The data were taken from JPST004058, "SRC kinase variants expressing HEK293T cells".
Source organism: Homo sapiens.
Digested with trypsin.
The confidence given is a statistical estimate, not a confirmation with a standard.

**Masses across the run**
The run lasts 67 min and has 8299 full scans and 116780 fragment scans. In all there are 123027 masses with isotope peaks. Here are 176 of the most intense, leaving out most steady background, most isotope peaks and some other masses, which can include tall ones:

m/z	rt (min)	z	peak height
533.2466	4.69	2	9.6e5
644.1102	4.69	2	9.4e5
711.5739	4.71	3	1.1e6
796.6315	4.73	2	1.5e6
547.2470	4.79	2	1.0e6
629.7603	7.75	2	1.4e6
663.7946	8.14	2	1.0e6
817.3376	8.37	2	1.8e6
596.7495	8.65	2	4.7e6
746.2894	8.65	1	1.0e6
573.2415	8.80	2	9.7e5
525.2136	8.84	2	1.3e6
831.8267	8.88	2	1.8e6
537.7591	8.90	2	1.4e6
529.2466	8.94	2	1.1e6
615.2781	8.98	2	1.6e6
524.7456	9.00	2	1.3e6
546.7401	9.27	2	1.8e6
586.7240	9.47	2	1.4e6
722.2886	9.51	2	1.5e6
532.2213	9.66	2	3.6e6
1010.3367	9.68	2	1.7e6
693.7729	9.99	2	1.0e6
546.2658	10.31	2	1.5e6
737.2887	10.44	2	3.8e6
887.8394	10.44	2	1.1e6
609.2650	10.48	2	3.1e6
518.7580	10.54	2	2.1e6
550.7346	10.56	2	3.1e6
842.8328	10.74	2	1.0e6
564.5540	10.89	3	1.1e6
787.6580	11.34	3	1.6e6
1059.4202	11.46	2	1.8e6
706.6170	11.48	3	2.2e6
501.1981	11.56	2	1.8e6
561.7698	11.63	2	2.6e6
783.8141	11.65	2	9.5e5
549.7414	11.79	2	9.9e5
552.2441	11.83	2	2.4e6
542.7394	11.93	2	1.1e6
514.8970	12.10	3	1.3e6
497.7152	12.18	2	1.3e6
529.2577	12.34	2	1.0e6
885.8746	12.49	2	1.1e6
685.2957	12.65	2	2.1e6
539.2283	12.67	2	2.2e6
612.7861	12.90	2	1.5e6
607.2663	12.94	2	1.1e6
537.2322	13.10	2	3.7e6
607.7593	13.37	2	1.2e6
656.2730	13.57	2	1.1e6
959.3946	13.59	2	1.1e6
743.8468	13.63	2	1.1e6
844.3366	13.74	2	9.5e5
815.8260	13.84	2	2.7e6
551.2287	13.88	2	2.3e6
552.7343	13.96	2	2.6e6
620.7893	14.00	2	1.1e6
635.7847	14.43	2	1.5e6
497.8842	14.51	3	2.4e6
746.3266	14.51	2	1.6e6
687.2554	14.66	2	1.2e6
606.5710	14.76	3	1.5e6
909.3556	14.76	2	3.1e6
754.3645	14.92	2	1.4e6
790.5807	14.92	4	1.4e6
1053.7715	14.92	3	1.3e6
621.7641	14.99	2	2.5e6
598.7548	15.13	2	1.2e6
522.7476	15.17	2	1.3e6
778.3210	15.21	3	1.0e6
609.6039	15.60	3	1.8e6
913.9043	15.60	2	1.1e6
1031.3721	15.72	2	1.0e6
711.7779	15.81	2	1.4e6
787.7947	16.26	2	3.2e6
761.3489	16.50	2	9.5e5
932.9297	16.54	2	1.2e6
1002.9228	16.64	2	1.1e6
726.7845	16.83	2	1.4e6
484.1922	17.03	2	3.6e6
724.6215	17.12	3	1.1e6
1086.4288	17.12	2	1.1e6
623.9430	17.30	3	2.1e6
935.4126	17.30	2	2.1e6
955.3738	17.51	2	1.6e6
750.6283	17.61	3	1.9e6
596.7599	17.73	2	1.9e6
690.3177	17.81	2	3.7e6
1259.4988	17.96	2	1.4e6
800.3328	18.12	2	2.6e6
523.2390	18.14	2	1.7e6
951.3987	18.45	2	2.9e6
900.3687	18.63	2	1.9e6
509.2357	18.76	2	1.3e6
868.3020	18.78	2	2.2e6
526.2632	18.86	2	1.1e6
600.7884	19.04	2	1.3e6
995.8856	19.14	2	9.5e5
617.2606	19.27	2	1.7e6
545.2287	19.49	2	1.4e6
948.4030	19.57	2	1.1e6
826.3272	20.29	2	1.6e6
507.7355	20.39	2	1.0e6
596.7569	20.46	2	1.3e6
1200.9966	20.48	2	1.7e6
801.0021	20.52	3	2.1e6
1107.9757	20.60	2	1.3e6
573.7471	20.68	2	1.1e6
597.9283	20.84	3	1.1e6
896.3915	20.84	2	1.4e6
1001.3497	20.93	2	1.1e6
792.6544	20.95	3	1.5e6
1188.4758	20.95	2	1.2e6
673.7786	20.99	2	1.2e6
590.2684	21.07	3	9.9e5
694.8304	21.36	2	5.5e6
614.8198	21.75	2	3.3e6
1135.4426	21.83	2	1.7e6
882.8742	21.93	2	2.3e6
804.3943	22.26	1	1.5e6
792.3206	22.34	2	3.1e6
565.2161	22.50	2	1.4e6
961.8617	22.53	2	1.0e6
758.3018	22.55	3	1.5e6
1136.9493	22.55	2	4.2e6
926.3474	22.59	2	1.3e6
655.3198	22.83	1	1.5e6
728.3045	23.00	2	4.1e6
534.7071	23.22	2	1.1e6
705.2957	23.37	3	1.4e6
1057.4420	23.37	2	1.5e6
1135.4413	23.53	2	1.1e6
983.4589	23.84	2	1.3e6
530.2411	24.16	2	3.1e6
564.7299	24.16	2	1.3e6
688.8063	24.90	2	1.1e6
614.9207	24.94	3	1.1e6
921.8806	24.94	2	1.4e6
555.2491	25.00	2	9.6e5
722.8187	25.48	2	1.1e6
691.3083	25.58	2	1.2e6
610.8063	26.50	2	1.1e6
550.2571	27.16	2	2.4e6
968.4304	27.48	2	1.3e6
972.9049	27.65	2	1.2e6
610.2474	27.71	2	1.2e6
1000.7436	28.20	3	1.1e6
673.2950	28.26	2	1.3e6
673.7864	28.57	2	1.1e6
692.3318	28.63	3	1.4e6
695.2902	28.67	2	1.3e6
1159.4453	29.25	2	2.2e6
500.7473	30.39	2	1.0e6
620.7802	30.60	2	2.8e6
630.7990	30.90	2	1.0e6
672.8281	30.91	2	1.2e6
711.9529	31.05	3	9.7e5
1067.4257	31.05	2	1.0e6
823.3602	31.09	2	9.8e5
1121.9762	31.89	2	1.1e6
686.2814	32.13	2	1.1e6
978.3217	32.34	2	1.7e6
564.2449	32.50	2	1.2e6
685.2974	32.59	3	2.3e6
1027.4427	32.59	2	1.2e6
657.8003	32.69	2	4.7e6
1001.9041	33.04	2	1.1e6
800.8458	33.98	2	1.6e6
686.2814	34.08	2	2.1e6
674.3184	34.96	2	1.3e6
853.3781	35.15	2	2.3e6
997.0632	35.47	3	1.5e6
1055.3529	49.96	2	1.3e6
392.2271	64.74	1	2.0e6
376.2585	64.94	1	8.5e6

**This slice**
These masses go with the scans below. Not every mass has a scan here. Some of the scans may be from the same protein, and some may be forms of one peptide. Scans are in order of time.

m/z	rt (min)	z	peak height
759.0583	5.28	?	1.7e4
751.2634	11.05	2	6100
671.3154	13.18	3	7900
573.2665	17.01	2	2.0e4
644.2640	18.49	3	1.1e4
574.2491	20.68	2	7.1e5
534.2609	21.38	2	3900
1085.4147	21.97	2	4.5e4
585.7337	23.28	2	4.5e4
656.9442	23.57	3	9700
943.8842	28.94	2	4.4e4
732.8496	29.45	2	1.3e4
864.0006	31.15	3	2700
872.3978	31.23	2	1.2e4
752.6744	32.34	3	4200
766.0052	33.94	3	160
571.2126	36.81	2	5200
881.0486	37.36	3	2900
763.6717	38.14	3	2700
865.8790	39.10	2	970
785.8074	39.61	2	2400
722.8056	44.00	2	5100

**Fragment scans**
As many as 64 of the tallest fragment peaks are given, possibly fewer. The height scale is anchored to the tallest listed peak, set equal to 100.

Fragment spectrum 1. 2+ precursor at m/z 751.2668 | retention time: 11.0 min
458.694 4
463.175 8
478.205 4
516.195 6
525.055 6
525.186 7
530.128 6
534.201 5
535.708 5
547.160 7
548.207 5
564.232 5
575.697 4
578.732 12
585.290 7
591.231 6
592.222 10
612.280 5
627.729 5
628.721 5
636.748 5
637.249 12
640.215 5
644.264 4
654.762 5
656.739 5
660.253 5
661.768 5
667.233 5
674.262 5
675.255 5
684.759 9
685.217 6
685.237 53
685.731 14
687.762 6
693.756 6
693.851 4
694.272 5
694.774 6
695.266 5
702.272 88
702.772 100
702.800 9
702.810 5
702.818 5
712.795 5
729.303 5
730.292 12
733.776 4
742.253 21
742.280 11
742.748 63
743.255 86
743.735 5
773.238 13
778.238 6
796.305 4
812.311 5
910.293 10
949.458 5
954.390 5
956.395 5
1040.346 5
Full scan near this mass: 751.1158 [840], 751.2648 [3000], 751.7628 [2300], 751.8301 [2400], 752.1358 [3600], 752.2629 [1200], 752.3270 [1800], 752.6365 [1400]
Interpreted peaks:
| m/z | ion |
|---|---|
| 910.293 | b7 |
| 812.311 | b7-H3PO4 |
| 702.272 | parent-H3PO4(2+) |
| 742.253 | parent-H2O(2+) |
| 742.748 | parent-NH3(2+) |
| 702.772 | parent-H3PO4(2+)+i |
| 743.255 | parent-NH3(2+)+i |
ID: STYFS(ph)DEEELSD, 40%; else S(ph)TYFSDEEELSD, 5%; else STYFSDEEELS(ph)D, 5%; else anything else, 50%

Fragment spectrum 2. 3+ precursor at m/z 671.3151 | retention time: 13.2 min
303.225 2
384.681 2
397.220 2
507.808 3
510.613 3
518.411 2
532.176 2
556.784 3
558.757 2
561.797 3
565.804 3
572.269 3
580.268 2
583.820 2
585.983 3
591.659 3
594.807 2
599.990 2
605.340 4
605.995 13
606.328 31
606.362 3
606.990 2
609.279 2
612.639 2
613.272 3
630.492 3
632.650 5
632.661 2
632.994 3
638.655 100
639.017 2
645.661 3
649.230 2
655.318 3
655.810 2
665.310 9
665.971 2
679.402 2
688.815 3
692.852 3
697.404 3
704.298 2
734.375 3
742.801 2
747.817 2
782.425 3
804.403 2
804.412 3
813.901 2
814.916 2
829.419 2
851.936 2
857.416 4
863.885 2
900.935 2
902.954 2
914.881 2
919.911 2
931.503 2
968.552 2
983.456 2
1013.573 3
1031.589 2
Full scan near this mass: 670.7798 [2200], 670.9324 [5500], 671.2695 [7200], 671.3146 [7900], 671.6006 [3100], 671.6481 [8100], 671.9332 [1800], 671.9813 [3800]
Interpreted peaks: no ion series assigned
ID: none found

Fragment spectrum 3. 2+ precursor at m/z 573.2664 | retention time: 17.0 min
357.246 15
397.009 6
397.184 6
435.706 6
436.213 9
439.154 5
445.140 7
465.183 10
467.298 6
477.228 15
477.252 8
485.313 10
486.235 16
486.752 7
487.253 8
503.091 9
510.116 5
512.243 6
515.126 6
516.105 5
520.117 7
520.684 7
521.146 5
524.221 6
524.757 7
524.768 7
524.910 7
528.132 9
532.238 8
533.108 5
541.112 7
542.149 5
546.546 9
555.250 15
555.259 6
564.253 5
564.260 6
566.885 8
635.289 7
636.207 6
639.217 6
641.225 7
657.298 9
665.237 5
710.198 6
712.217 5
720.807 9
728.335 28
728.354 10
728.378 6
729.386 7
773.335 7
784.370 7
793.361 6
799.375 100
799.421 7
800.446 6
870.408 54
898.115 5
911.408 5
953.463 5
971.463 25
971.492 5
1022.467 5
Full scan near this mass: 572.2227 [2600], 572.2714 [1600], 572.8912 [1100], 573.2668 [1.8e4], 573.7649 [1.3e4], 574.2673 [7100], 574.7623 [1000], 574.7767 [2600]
Interpreted peaks:
| m/z | ion |
|---|---|
| 357.246 | y3 |
| 485.313 | y4 |
| 728.335 | y5 |
| 799.375 | y6 |
| 870.408 | y7 |
| 435.706 | y7(2+) |
| 971.463 | y8 |
| 486.235 | y8(2+) |
| 467.298 | y4-H2O |
| 953.463 | y8-H2O |
| 477.228 | y8-H2O(2+) |
| 564.260 | parent-H2O(2+) |
ID: SSTAAY(ph)QPIK, 99%

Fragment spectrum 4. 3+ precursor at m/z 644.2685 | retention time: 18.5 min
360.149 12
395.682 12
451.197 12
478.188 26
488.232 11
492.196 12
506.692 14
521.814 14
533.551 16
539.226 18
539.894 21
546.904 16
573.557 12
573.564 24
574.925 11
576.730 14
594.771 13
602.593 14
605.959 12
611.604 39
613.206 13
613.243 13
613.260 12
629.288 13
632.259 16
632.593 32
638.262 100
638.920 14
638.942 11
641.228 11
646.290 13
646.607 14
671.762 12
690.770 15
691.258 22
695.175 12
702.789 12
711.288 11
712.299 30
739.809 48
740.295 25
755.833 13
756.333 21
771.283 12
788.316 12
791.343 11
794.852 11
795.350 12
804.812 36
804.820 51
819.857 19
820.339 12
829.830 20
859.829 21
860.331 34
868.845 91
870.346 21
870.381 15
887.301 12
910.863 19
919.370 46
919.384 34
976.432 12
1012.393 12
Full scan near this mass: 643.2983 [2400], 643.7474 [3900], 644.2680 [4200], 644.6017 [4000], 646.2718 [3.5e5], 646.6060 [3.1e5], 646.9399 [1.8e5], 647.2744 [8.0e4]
Interpreted peaks:
| m/z | ion |
|---|---|
| 771.283 | y5 |
| 478.188 | y7(2+) |
| 1012.393 | y8 |
| 506.692 | y8(2+) |
| 711.288 | y12(2+) |
| 739.809 | y13(2+) |
| 539.226 | y14(3+) |
| 791.343 | b7 |
| 976.432 | b9 |
| 702.789 | y12-NH3(2+) |
| 492.196 | b4-H2O |
| 451.197 | b8-H2O(2+) |
| 611.604 | parent-H3PO4(3+) |
| 638.262 | parent-H2O(3+) |
ID: EWHGPPSQGPSY(ph)HDTR, 90%

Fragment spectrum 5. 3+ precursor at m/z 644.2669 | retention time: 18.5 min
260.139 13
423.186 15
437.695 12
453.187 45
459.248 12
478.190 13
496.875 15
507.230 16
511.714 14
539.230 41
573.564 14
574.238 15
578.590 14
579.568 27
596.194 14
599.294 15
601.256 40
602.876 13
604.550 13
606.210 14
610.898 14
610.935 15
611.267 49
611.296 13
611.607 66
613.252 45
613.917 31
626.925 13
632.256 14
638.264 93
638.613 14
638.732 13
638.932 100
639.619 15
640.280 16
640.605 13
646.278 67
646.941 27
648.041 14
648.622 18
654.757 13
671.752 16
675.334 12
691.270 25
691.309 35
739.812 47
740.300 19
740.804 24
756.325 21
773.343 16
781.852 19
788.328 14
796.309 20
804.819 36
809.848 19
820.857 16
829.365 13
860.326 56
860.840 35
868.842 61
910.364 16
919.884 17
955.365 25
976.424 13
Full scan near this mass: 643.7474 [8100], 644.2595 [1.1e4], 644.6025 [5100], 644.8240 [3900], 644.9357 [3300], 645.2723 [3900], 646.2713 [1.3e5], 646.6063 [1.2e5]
Interpreted peaks:
| m/z | ion |
|---|---|
| 955.365 | y7 |
| 478.190 | y7(2+) |
| 453.187 | b3 |
| 976.424 | b9 |
| 611.607 | parent-H3PO4(3+) |
| 638.264 | parent-H2O(3+) |
ID: EWHGPPSQGPSY(ph)HDTR, 50%; else EWHGPPSQGPS(ph)YHDTR, 5%; else anything else, 45%

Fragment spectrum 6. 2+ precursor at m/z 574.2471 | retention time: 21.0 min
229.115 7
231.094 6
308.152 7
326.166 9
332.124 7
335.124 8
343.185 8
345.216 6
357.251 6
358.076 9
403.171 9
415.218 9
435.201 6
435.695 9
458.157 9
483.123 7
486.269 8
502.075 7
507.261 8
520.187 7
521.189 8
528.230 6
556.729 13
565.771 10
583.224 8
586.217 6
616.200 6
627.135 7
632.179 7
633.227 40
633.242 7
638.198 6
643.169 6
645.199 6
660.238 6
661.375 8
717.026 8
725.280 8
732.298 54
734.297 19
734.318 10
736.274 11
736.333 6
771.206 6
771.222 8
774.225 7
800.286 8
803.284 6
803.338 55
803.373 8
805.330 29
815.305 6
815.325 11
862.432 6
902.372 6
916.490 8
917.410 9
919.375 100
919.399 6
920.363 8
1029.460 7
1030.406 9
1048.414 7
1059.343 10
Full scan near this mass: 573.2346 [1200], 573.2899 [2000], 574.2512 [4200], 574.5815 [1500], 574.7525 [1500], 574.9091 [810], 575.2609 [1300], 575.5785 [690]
Interpreted peaks:
| m/z | ion |
|---|---|
| 734.297 | y5 |
| 805.330 | y6 |
| 403.171 | y6(2+) |
| 919.375 | y7 |
| 1048.414 | y8 |
| 229.115 | b2 |
| 1030.406 | y8-H2O |
ID: VENAC(cam)Y(ph)ALK, 99%

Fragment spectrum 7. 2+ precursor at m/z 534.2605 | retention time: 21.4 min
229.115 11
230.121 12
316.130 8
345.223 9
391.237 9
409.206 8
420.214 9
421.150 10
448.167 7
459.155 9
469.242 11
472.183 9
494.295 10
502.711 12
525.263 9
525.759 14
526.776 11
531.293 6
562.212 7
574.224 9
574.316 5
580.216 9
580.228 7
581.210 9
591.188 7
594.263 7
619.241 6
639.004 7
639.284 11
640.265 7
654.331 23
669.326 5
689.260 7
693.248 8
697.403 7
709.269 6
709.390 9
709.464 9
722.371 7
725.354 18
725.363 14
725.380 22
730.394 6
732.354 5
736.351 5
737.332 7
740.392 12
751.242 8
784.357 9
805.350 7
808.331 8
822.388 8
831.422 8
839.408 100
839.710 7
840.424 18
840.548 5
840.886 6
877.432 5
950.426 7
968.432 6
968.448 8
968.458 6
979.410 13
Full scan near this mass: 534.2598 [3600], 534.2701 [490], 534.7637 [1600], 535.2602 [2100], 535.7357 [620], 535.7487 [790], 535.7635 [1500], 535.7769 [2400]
Compared with scan 6, the neutral mass is about 79.97 Da lighter. The peaks in common include that scan's b2. Shifted by that mass: scan 6's y5 to 654.331, y6 to 725.363, y7 to 839.408, y8 to 968.448.
Interpreted peaks:
| m/z | ion |
|---|---|
| 494.295 | y4 |
| 654.331 | y5 |
| 725.363 | y6 |
| 839.408 | y7 |
| 420.214 | y7(2+) |
| 968.448 | y8 |
| 229.115 | b2 |
| 574.224 | b5 |
| 808.331 | b7 |
| 822.388 | y7-NH3 |
| 950.426 | y8-H2O |
| 525.263 | parent-H2O(2+) |
| 525.759 | parent-NH3(2+) |
ID: VENAC(cam)YALK, 90%

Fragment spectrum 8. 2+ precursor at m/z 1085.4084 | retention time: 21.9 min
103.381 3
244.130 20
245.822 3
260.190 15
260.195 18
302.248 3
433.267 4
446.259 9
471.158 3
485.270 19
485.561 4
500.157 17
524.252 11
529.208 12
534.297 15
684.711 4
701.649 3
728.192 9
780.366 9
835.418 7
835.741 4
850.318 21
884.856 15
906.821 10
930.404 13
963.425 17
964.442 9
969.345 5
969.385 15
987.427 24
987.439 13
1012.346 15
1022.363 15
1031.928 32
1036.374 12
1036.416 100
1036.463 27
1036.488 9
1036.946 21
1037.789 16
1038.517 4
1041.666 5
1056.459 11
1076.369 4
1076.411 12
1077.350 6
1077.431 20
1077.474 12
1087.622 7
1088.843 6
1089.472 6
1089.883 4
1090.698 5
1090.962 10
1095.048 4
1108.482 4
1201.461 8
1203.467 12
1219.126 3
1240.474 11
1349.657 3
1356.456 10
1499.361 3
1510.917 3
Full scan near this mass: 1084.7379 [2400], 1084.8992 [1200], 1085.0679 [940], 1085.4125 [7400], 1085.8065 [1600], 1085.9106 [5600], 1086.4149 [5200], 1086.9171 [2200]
Interpreted peaks:
| m/z | ion |
|---|---|
| 260.195 | y2 |
| 446.259 | y4 |
| 963.425 | y9 |
| 1201.461 | y11 |
| 244.130 | b2 |
| 969.345 | b8 |
| 1012.346 | b18(2+) |
| 906.821 | b17-H3PO4(2+) |
| 1036.416 | parent-H3PO4(2+) |
| 1076.411 | parent-H2O(2+) |
ID: KDS(ph)NELSDS(ph)AGEEDSADLK, 40%; else KDSNELS(ph)DS(ph)AGEEDSADLK, 30%; else KDS(ph)NELSDSAGEEDS(ph)ADLK, 10%; else KDSNELS(ph)DSAGEEDS(ph)ADLK, 5%

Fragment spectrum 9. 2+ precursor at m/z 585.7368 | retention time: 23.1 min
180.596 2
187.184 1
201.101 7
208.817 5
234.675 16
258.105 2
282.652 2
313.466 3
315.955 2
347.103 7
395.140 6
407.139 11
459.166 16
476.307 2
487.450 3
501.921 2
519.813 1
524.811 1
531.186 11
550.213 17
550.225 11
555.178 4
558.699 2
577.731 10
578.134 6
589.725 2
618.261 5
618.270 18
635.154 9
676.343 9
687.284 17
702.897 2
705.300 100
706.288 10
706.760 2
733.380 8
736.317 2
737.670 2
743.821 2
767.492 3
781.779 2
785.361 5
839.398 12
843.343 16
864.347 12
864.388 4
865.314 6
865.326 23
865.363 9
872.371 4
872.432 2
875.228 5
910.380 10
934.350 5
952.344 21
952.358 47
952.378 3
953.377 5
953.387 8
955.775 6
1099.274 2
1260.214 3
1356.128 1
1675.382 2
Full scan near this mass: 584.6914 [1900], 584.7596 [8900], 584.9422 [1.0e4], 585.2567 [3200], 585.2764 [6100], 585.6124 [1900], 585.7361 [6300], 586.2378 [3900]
Interpreted peaks:
| m/z | ion |
|---|---|
| 618.261 | y4 |
| 705.300 | y5 |
| 865.326 | y6 |
| 952.358 | y7 |
| 550.213 | y8(2+) |
| 687.284 | y5-H2O |
| 934.350 | y7-H2O |
| 201.101 | b2-H2O |
| 395.140 | int. FSC(cam) |
| 531.186 | int. SSY(ph)I |
| 578.134 | int. C(cam)SSY(ph) |
ID: AFSC(cam)SSY(ph)IR, 99%

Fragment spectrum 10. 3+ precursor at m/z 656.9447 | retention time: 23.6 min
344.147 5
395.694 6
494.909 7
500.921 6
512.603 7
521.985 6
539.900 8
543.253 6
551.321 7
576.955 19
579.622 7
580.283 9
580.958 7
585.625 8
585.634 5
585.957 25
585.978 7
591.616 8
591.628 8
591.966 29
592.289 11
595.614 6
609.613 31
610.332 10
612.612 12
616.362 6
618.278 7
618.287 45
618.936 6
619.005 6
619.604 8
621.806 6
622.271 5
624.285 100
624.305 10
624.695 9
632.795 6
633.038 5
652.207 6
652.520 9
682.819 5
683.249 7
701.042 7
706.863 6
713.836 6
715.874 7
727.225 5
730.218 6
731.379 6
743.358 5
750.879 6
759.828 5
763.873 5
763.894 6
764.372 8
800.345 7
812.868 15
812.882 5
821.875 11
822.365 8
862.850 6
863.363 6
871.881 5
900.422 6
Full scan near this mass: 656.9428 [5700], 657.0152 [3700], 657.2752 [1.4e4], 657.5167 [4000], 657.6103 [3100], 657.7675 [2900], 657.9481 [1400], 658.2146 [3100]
Interpreted peaks:
| m/z | ion |
|---|---|
| 621.806 | y10(2+) |
| 344.147 | b3 |
| 727.225 | b6 |
| 616.362 | y6-H3PO4 |
| 731.379 | y7-H3PO4 |
| 713.836 | y12-H3PO4(2+) |
| 821.875 | y14-H3PO4(2+) |
| 624.285 | parent-H3PO4(3+) |
ID: DLDTS(ph)DRKEDVLS(ph)TSK, 40%; else DLDTS(ph)DRKEDVLSTS(ph)K, 15%; else DLDTS(ph)DRKEDVLST(ph)SK, 10%; else DLDTSDRKEDVLS(ph)TS(ph)K, 10%; else anything else, 25%

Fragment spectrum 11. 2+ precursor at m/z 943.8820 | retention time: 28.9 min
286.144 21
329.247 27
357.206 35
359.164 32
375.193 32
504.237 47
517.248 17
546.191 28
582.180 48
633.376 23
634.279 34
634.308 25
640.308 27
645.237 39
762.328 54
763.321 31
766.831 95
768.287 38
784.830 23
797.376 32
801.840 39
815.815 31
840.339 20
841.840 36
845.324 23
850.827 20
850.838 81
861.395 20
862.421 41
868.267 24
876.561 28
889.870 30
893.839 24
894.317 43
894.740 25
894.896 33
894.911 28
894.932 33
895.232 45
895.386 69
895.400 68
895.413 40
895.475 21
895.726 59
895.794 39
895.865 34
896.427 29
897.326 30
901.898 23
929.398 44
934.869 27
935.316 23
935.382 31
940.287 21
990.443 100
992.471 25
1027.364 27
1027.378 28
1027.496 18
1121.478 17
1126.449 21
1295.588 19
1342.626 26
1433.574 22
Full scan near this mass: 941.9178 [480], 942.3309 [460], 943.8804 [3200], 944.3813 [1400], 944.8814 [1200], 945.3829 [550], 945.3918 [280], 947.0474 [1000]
Interpreted peaks:
| m/z | ion |
|---|---|
| 375.193 | y3 |
| 504.237 | y4 |
| 762.328 | y6 |
| 861.395 | y7 |
| 990.443 | y8 |
| 850.827 | y14(2+) |
| 768.287 | b7 |
| 897.326 | b8 |
| 801.840 | y14-H3PO4(2+) |
| 841.840 | y14-H2O(2+) |
| 894.896 | parent-H3PO4(2+) |
| 934.869 | parent-H2O(2+) |
| 935.382 | parent-NH3(2+) |
ID: SVAVS(ph)DEEEVEEEAER, 85%; else anything else, 15%

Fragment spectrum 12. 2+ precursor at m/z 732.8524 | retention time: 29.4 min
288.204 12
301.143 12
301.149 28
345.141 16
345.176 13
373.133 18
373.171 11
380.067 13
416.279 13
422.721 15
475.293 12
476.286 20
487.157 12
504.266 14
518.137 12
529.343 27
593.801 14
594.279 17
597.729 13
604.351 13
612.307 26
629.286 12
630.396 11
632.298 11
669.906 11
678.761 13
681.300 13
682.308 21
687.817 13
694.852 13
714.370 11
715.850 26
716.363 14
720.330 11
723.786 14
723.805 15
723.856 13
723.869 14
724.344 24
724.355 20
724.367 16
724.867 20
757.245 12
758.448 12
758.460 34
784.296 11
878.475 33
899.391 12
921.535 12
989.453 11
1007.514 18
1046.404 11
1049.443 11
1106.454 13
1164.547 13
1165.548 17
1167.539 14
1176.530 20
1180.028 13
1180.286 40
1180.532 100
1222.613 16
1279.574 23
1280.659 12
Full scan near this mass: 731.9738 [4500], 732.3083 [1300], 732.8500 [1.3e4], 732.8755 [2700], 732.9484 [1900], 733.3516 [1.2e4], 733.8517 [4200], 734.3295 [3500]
Interpreted peaks:
| m/z | ion |
|---|---|
| 529.343 | y5 |
| 630.396 | y6 |
| 758.448 | y7 |
| 1164.547 | y9 |
| 1279.574 | y10 |
| 301.149 | b3 |
| 1049.443 | b8 |
| 1106.454 | b9 |
| 723.856 | parent-H2O(2+) |
| 724.344 | parent-NH3(2+) |
| 724.355 | parent-H2O(2+)+i |
| 1165.548 | y9+i |
ID: GKDYY(ph)QTLGLAR, 65%; else GKDY(ph)YQTLGLAR, 35%

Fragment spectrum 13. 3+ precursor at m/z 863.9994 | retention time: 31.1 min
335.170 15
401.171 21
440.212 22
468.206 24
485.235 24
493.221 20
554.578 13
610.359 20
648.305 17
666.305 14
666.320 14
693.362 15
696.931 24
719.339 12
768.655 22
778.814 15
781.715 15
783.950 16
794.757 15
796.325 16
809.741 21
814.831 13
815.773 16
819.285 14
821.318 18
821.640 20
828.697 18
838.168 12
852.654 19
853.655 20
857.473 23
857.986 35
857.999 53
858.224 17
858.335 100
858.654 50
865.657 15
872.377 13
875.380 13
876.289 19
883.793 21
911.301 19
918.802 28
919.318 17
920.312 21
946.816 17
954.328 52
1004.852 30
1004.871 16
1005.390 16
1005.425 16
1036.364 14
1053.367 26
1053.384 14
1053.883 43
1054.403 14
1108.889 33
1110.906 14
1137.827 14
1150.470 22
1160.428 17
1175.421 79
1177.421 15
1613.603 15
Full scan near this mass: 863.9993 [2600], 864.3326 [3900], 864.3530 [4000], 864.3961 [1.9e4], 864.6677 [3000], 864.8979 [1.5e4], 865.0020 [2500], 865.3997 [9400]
Interpreted peaks:
| m/z | ion |
|---|---|
| 493.221 | y3 |
| 401.171 | y6(2+) |
| 872.377 | y7 |
| 1150.470 | y9 |
| 918.802 | y13(2+) |
| 954.328 | y14(2+) |
| 1004.852 | y15(2+) |
| 1053.384 | y16(2+) |
| 485.235 | b4 |
| 1108.889 | y17-NH3(2+) |
| 468.206 | b4-NH3 |
| 666.305 | b6-NH3 |
| 857.999 | parent-H2O(3+) |
| 858.335 | parent-H2O(3+)+i |
ID: QLDQPTAAY(ph)EY(ph)YDAGNHWC(cam)K, 85%; else anything else, 15%

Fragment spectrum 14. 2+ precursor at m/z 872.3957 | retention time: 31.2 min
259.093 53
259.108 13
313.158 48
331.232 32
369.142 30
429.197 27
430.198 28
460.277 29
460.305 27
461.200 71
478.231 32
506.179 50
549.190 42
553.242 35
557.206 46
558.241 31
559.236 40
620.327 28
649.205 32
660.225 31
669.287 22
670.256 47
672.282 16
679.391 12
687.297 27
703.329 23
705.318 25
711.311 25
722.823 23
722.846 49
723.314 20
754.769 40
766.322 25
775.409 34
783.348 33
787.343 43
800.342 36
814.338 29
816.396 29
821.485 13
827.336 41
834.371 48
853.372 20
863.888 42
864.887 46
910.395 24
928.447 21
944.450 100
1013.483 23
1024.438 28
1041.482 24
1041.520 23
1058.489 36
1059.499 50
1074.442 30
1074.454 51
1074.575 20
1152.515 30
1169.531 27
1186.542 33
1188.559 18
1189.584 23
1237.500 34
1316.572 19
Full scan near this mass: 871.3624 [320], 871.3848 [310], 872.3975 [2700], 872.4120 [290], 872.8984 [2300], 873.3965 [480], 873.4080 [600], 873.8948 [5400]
Interpreted peaks:
| m/z | ion |
|---|---|
| 331.232 | y3 |
| 460.277 | y4 |
| 816.396 | y6 |
| 944.450 | y8 |
| 1058.489 | y9 |
| 1186.542 | y10 |
| 722.823 | y12(2+) |
| 787.343 | y13(2+) |
| 429.197 | b4 |
| 558.241 | b5 |
| 800.342 | b7 |
| 1041.482 | b10 |
| 1169.531 | y10-NH3 |
| 910.395 | b9-H2O |
| 1013.483 | a10 |
| 863.888 | parent-NH3(2+) |
ID: AVEEEQNGALY(ph)EAIK, 99%

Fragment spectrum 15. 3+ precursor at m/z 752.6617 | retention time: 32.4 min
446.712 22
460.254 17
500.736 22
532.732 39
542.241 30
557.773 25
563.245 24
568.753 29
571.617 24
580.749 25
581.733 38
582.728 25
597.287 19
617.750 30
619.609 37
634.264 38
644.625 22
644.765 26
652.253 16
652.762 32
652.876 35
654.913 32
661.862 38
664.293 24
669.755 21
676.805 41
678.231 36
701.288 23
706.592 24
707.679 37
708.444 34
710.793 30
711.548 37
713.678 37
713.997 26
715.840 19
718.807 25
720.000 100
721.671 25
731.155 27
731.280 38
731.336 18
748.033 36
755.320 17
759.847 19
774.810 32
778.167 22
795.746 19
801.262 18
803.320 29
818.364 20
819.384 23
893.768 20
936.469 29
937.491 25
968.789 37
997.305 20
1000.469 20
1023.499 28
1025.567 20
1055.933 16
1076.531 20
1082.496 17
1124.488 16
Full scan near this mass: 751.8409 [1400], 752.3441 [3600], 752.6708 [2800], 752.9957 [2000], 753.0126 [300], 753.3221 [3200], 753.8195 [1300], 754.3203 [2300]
Interpreted peaks:
| m/z | ion |
|---|---|
| 936.469 | y8 |
| 1023.499 | y9 |
| 581.733 | b10(2+) |
| 774.810 | b14(2+) |
| 819.384 | y7-H2O |
| 1076.531 | y10-H2O |
| 1055.933 | y19-NH3(2+) |
| 446.712 | b8-H3PO4(2+) |
| 532.732 | b10-H3PO4(2+) |
| 652.253 | b12-NH3(2+) |
| 701.288 | b13-H2O(2+) |
| 720.000 | parent-H3PO4(3+) |
ID: KHEADELS(ph)GDASVEDDAFIK, 90%

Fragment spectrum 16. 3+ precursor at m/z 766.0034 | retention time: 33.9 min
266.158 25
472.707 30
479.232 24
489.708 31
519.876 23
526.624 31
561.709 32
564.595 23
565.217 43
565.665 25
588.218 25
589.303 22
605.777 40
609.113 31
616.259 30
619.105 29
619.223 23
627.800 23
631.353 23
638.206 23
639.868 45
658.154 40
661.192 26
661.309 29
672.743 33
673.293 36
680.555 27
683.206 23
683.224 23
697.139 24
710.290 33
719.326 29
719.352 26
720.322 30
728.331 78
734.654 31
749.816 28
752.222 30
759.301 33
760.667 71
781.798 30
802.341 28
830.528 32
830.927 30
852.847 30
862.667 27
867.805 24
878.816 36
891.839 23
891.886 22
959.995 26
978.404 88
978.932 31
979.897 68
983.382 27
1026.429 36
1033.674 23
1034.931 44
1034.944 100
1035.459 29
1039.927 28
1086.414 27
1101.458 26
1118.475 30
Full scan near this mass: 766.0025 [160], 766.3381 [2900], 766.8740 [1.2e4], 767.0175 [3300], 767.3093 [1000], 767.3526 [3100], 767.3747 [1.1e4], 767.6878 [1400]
Interpreted peaks:
| m/z | ion |
|---|---|
| 472.707 | y7(2+) |
| 1118.475 | y9 |
| 728.331 | y12(2+) |
| 1034.931 | y16(2+) |
| 978.404 | b7 |
| 489.708 | b7(2+) |
| 1101.458 | y9-NH3 |
| 719.326 | y12-H2O(2+) |
| 1026.429 | y16-NH3(2+) |
ID: NLLY(ph)QEHSISSIY(ph)PESQK, 65%; else NLLYQEHS(ph)ISSIY(ph)PESQK, 5%; else NLLY(ph)QEHSISS(ph)IYPESQK, 5%; else anything else, 25%

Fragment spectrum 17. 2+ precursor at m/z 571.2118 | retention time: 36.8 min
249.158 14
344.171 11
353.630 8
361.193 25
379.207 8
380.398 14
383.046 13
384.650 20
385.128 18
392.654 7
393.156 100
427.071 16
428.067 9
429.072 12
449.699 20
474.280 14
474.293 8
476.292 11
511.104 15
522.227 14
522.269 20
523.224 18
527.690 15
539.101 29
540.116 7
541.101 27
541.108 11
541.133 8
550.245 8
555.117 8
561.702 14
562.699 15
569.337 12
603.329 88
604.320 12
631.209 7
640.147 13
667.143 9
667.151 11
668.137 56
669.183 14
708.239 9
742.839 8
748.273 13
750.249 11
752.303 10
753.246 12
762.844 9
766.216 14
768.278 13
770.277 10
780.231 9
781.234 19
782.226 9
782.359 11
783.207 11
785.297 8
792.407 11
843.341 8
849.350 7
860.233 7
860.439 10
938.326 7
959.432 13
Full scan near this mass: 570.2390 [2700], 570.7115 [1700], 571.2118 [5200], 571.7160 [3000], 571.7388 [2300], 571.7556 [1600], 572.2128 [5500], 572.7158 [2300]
Interpreted peaks:
| m/z | ion |
|---|---|
| 361.193 | y2 |
| 474.280 | y3 |
| 603.329 | y4 |
| 539.101 | b4 |
| 668.137 | b5 |
| 781.234 | b6 |
| 344.171 | y2-NH3 |
| 511.104 | a4 |
| 640.147 | a5 |
| 522.227 | parent-H3PO4(2+) |
| 562.699 | parent-NH3(2+) |
ID: GS(ph)AY(ph)EIWR, 90%

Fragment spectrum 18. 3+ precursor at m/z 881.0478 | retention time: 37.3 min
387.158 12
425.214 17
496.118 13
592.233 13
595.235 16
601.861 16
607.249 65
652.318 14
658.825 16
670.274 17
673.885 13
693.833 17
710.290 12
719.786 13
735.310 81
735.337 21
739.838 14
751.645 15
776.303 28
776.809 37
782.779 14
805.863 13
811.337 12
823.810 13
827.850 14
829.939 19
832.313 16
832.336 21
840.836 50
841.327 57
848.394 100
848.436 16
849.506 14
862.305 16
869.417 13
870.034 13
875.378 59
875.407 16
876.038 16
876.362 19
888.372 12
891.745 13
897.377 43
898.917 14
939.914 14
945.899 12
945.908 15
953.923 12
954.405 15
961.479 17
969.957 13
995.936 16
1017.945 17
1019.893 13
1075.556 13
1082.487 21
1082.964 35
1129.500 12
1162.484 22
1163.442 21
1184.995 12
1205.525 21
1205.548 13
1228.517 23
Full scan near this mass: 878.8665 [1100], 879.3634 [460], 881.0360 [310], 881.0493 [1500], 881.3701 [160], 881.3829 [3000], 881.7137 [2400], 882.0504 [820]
Interpreted peaks:
| m/z | ion |
|---|---|
| 607.249 | y5 |
| 735.310 | y6 |
| 848.394 | y7 |
| 961.479 | y8 |
| 1205.548 | y10 |
| 739.838 | y13(2+) |
| 1184.995 | y20(2+) |
| 1228.517 | y21(2+) |
| 387.158 | b4 |
| 1163.442 | b10 |
| 776.303 | b14(2+) |
| 840.836 | b15(2+) |
| 897.377 | b16(2+) |
| 953.923 | b17(2+) |
| 1017.945 | b18(2+) |
| 710.290 | b13-NH3(2+) |
| 832.313 | b15-NH3(2+) |
| 888.372 | b16-H2O(2+) |
| 875.378 | parent-NH3(3+) |
| 776.809 | b14(2+)+i |
ID: NASNPLAHY(ph)DTTADEILQQC(cam)DGK, 85%; else anything else, 15%

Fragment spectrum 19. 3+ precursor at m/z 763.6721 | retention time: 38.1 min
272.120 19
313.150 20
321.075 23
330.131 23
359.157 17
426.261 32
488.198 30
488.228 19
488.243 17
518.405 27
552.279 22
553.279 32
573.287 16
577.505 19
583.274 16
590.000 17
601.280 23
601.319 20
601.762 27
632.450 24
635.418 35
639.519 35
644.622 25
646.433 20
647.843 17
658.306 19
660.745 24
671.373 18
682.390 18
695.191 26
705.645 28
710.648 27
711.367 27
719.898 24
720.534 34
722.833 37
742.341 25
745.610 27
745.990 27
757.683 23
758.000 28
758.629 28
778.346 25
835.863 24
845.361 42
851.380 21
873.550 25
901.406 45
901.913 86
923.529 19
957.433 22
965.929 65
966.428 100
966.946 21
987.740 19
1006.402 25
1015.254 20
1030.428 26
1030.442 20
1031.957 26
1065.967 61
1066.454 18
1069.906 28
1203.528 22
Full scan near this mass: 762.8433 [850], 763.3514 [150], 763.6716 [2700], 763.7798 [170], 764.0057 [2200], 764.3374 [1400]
Interpreted peaks:
| m/z | ion |
|---|---|
| 1006.402 | y8 |
| 601.762 | y10(2+) |
| 658.306 | y11(2+) |
| 722.833 | y12(2+) |
| 901.406 | y15(2+) |
| 965.929 | y16(2+) |
| 1030.442 | y17(2+) |
| 1065.967 | y18(2+) |
| 359.157 | b4 |
| 488.198 | b5 |
| 601.280 | b6 |
| 845.361 | b8 |
| 778.346 | y13-H2O(2+) |
| 835.863 | y14-H2O(2+) |
| 583.274 | b6-H2O |
| 573.287 | a6 |
| 758.000 | parent-NH3(3+) |
| 330.131 | int. AEE |
| 901.913 | y15(2+)+i |
| 966.428 | y16(2+)+i |
ID: SAAEELDEEIPVSSHY(ph)FASK, 90%

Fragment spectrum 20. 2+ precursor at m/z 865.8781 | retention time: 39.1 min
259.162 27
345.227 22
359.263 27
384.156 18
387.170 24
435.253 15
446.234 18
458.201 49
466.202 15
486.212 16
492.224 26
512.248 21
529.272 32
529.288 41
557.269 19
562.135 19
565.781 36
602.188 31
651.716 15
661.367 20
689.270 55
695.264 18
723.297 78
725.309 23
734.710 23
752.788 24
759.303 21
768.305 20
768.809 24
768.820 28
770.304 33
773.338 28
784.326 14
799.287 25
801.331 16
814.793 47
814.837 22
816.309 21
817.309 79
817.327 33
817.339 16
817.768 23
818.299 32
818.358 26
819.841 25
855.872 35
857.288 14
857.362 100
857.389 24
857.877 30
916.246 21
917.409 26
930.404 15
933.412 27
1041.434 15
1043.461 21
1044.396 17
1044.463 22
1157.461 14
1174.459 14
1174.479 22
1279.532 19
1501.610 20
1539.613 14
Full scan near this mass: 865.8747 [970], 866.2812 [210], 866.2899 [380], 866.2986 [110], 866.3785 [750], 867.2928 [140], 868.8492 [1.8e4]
Interpreted peaks:
| m/z | ion |
|---|---|
| 446.234 | y4 |
| 817.327 | y6 |
| 930.404 | y7 |
| 1174.479 | y9 |
| 723.297 | y12(2+) |
| 458.201 | b4 |
| 557.269 | b5 |
| 801.331 | b7 |
| 1041.434 | y8-H2O |
| 529.272 | a5 |
| 773.338 | a7 |
| 857.362 | parent-NH3(2+) |
ID: WVDGVDEIQY(ph)DVGR, 99%

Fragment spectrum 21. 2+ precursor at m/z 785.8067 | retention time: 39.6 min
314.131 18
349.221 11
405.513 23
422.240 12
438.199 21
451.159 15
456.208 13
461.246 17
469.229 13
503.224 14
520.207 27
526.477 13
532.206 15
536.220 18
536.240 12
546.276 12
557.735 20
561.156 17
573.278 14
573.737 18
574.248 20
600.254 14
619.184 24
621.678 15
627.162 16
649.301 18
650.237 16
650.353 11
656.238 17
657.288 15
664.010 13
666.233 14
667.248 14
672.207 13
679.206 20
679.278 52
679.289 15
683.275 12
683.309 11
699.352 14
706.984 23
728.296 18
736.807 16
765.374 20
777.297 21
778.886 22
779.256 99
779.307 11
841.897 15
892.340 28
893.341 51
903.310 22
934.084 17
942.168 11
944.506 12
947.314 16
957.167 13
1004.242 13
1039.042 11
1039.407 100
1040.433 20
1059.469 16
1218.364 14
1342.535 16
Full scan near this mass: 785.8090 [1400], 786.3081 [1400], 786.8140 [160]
Interpreted peaks:
| m/z | ion |
|---|---|
| 536.220 | y4 |
| 779.256 | y5 |
| 892.340 | y6 |
| 1039.407 | y7 |
| 520.207 | y7(2+) |
| 728.296 | y11(2+) |
| 532.206 | b5 |
| 679.278 | b6 |
| 777.297 | parent-NH3(2+) |
ID: DLDGMFIY(ph)NC(cam)SR, 90%

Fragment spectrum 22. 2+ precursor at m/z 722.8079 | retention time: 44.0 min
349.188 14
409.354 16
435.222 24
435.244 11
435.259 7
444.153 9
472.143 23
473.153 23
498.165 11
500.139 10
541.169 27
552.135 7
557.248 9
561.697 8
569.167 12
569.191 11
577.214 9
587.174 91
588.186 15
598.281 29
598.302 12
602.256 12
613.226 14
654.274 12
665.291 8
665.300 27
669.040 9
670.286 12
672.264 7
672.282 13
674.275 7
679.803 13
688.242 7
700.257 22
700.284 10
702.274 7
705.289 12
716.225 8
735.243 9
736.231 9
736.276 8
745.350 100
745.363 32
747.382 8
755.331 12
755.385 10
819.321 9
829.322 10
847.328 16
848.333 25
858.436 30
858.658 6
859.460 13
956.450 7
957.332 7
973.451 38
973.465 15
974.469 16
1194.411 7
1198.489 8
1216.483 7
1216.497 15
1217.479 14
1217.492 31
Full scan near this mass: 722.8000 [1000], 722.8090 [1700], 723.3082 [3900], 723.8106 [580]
Interpreted peaks:
| m/z | ion |
|---|---|
| 435.222 | y5 |
| 598.281 | y6 |
| 745.350 | y7 |
| 858.436 | y8 |
| 973.465 | y9 |
| 1216.497 | y10 |
| 665.291 | y11(2+) |
| 472.143 | b3 |
| 587.174 | b4 |
| 700.257 | b5 |
| 847.328 | b6 |
| 1198.489 | y10-H2O |
| 569.167 | b4-H2O |
| 829.322 | b6-H2O |
| 444.153 | a3 |
| 672.264 | a5 |
| 974.469 | y9+i |
ID: DLY(ph)DIFYSSGGK, 99%

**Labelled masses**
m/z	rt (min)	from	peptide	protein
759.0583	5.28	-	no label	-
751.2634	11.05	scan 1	STYFS(ph)DEEELSD (only a guess)	ZCRB1, if the peptide is right
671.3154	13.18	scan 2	no label	-
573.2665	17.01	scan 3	SSTAAY(ph)QPIK	BLM
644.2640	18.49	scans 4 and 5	EWHGPPSQGPSY(ph)HDTR	SLTM
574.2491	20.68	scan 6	VENAC(cam)Y(ph)ALK	TSNAX
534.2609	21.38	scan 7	VENAC(cam)YALK	TSNAX
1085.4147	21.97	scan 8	KDS(ph)NELSDS(ph)AGEEDSADLK (site uncertain)	MORC2
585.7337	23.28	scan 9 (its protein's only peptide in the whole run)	AFSC(cam)SSY(ph)IR	ZNF791 (or a close relative) (rests on one peptide)
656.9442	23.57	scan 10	DLDTS(ph)DRKEDVLS(ph)TSK (only a guess)	BLM, if the peptide is right
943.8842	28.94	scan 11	SVAVS(ph)DEEEVEEEAER	MORC2
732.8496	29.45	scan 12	GKDYY(ph)QTLGLAR (site uncertain)	DNAJB1
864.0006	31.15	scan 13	QLDQPTAAY(ph)EY(ph)YDAGNHWC(cam)K	ZNF318
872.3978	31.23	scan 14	AVEEEQNGALY(ph)EAIK	FBXO9
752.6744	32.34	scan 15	KHEADELS(ph)GDASVEDDAFIK	SLTM
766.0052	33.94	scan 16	NLLY(ph)QEHSISSIY(ph)PESQK (uncertain)	WNK3, if the peptide is right
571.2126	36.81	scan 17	GS(ph)AY(ph)EIWR	TTN
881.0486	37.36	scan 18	NASNPLAHY(ph)DTTADEILQQC(cam)DGK	CBS
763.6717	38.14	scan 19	SAAEELDEEIPVSSHY(ph)FASK	BLM
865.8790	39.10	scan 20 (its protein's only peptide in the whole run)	WVDGVDEIQY(ph)DVGR	STX16 (rests on one peptide)
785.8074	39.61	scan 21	DLDGMFIY(ph)NC(cam)SR	MORC2
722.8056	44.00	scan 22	DLY(ph)DIFYSSGGK	ZNF318

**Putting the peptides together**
- Scans 3 and 19: 2 peptides of RecQ-like DNA helicase BLM (BLM, P54132). These scans cover residues 579-588 and 1310-1329 of its 1417 residues. Scan 10 may belong here too.
- Scans 4 and 15: 2 peptides of SAFB-like transcription modulator (SLTM, Q9NWH9). These scans cover residues 86-105 and 967-982 of its 1034 residues. Scan 5 may belong here too.
- Scans 8, 11 and 21: 3 peptides of ATPase MORC2 (MORC2, Q9Y6X9). These scans cover residues 378-389, 739-754 and 771-789 of its 1032 residues.
- Scans 13 and 22: 2 peptides of Zinc finger protein 318 (ZNF318, Q5VUA4). These scans cover residues 1050-1069 and 1567-1578 of its 2279 residues.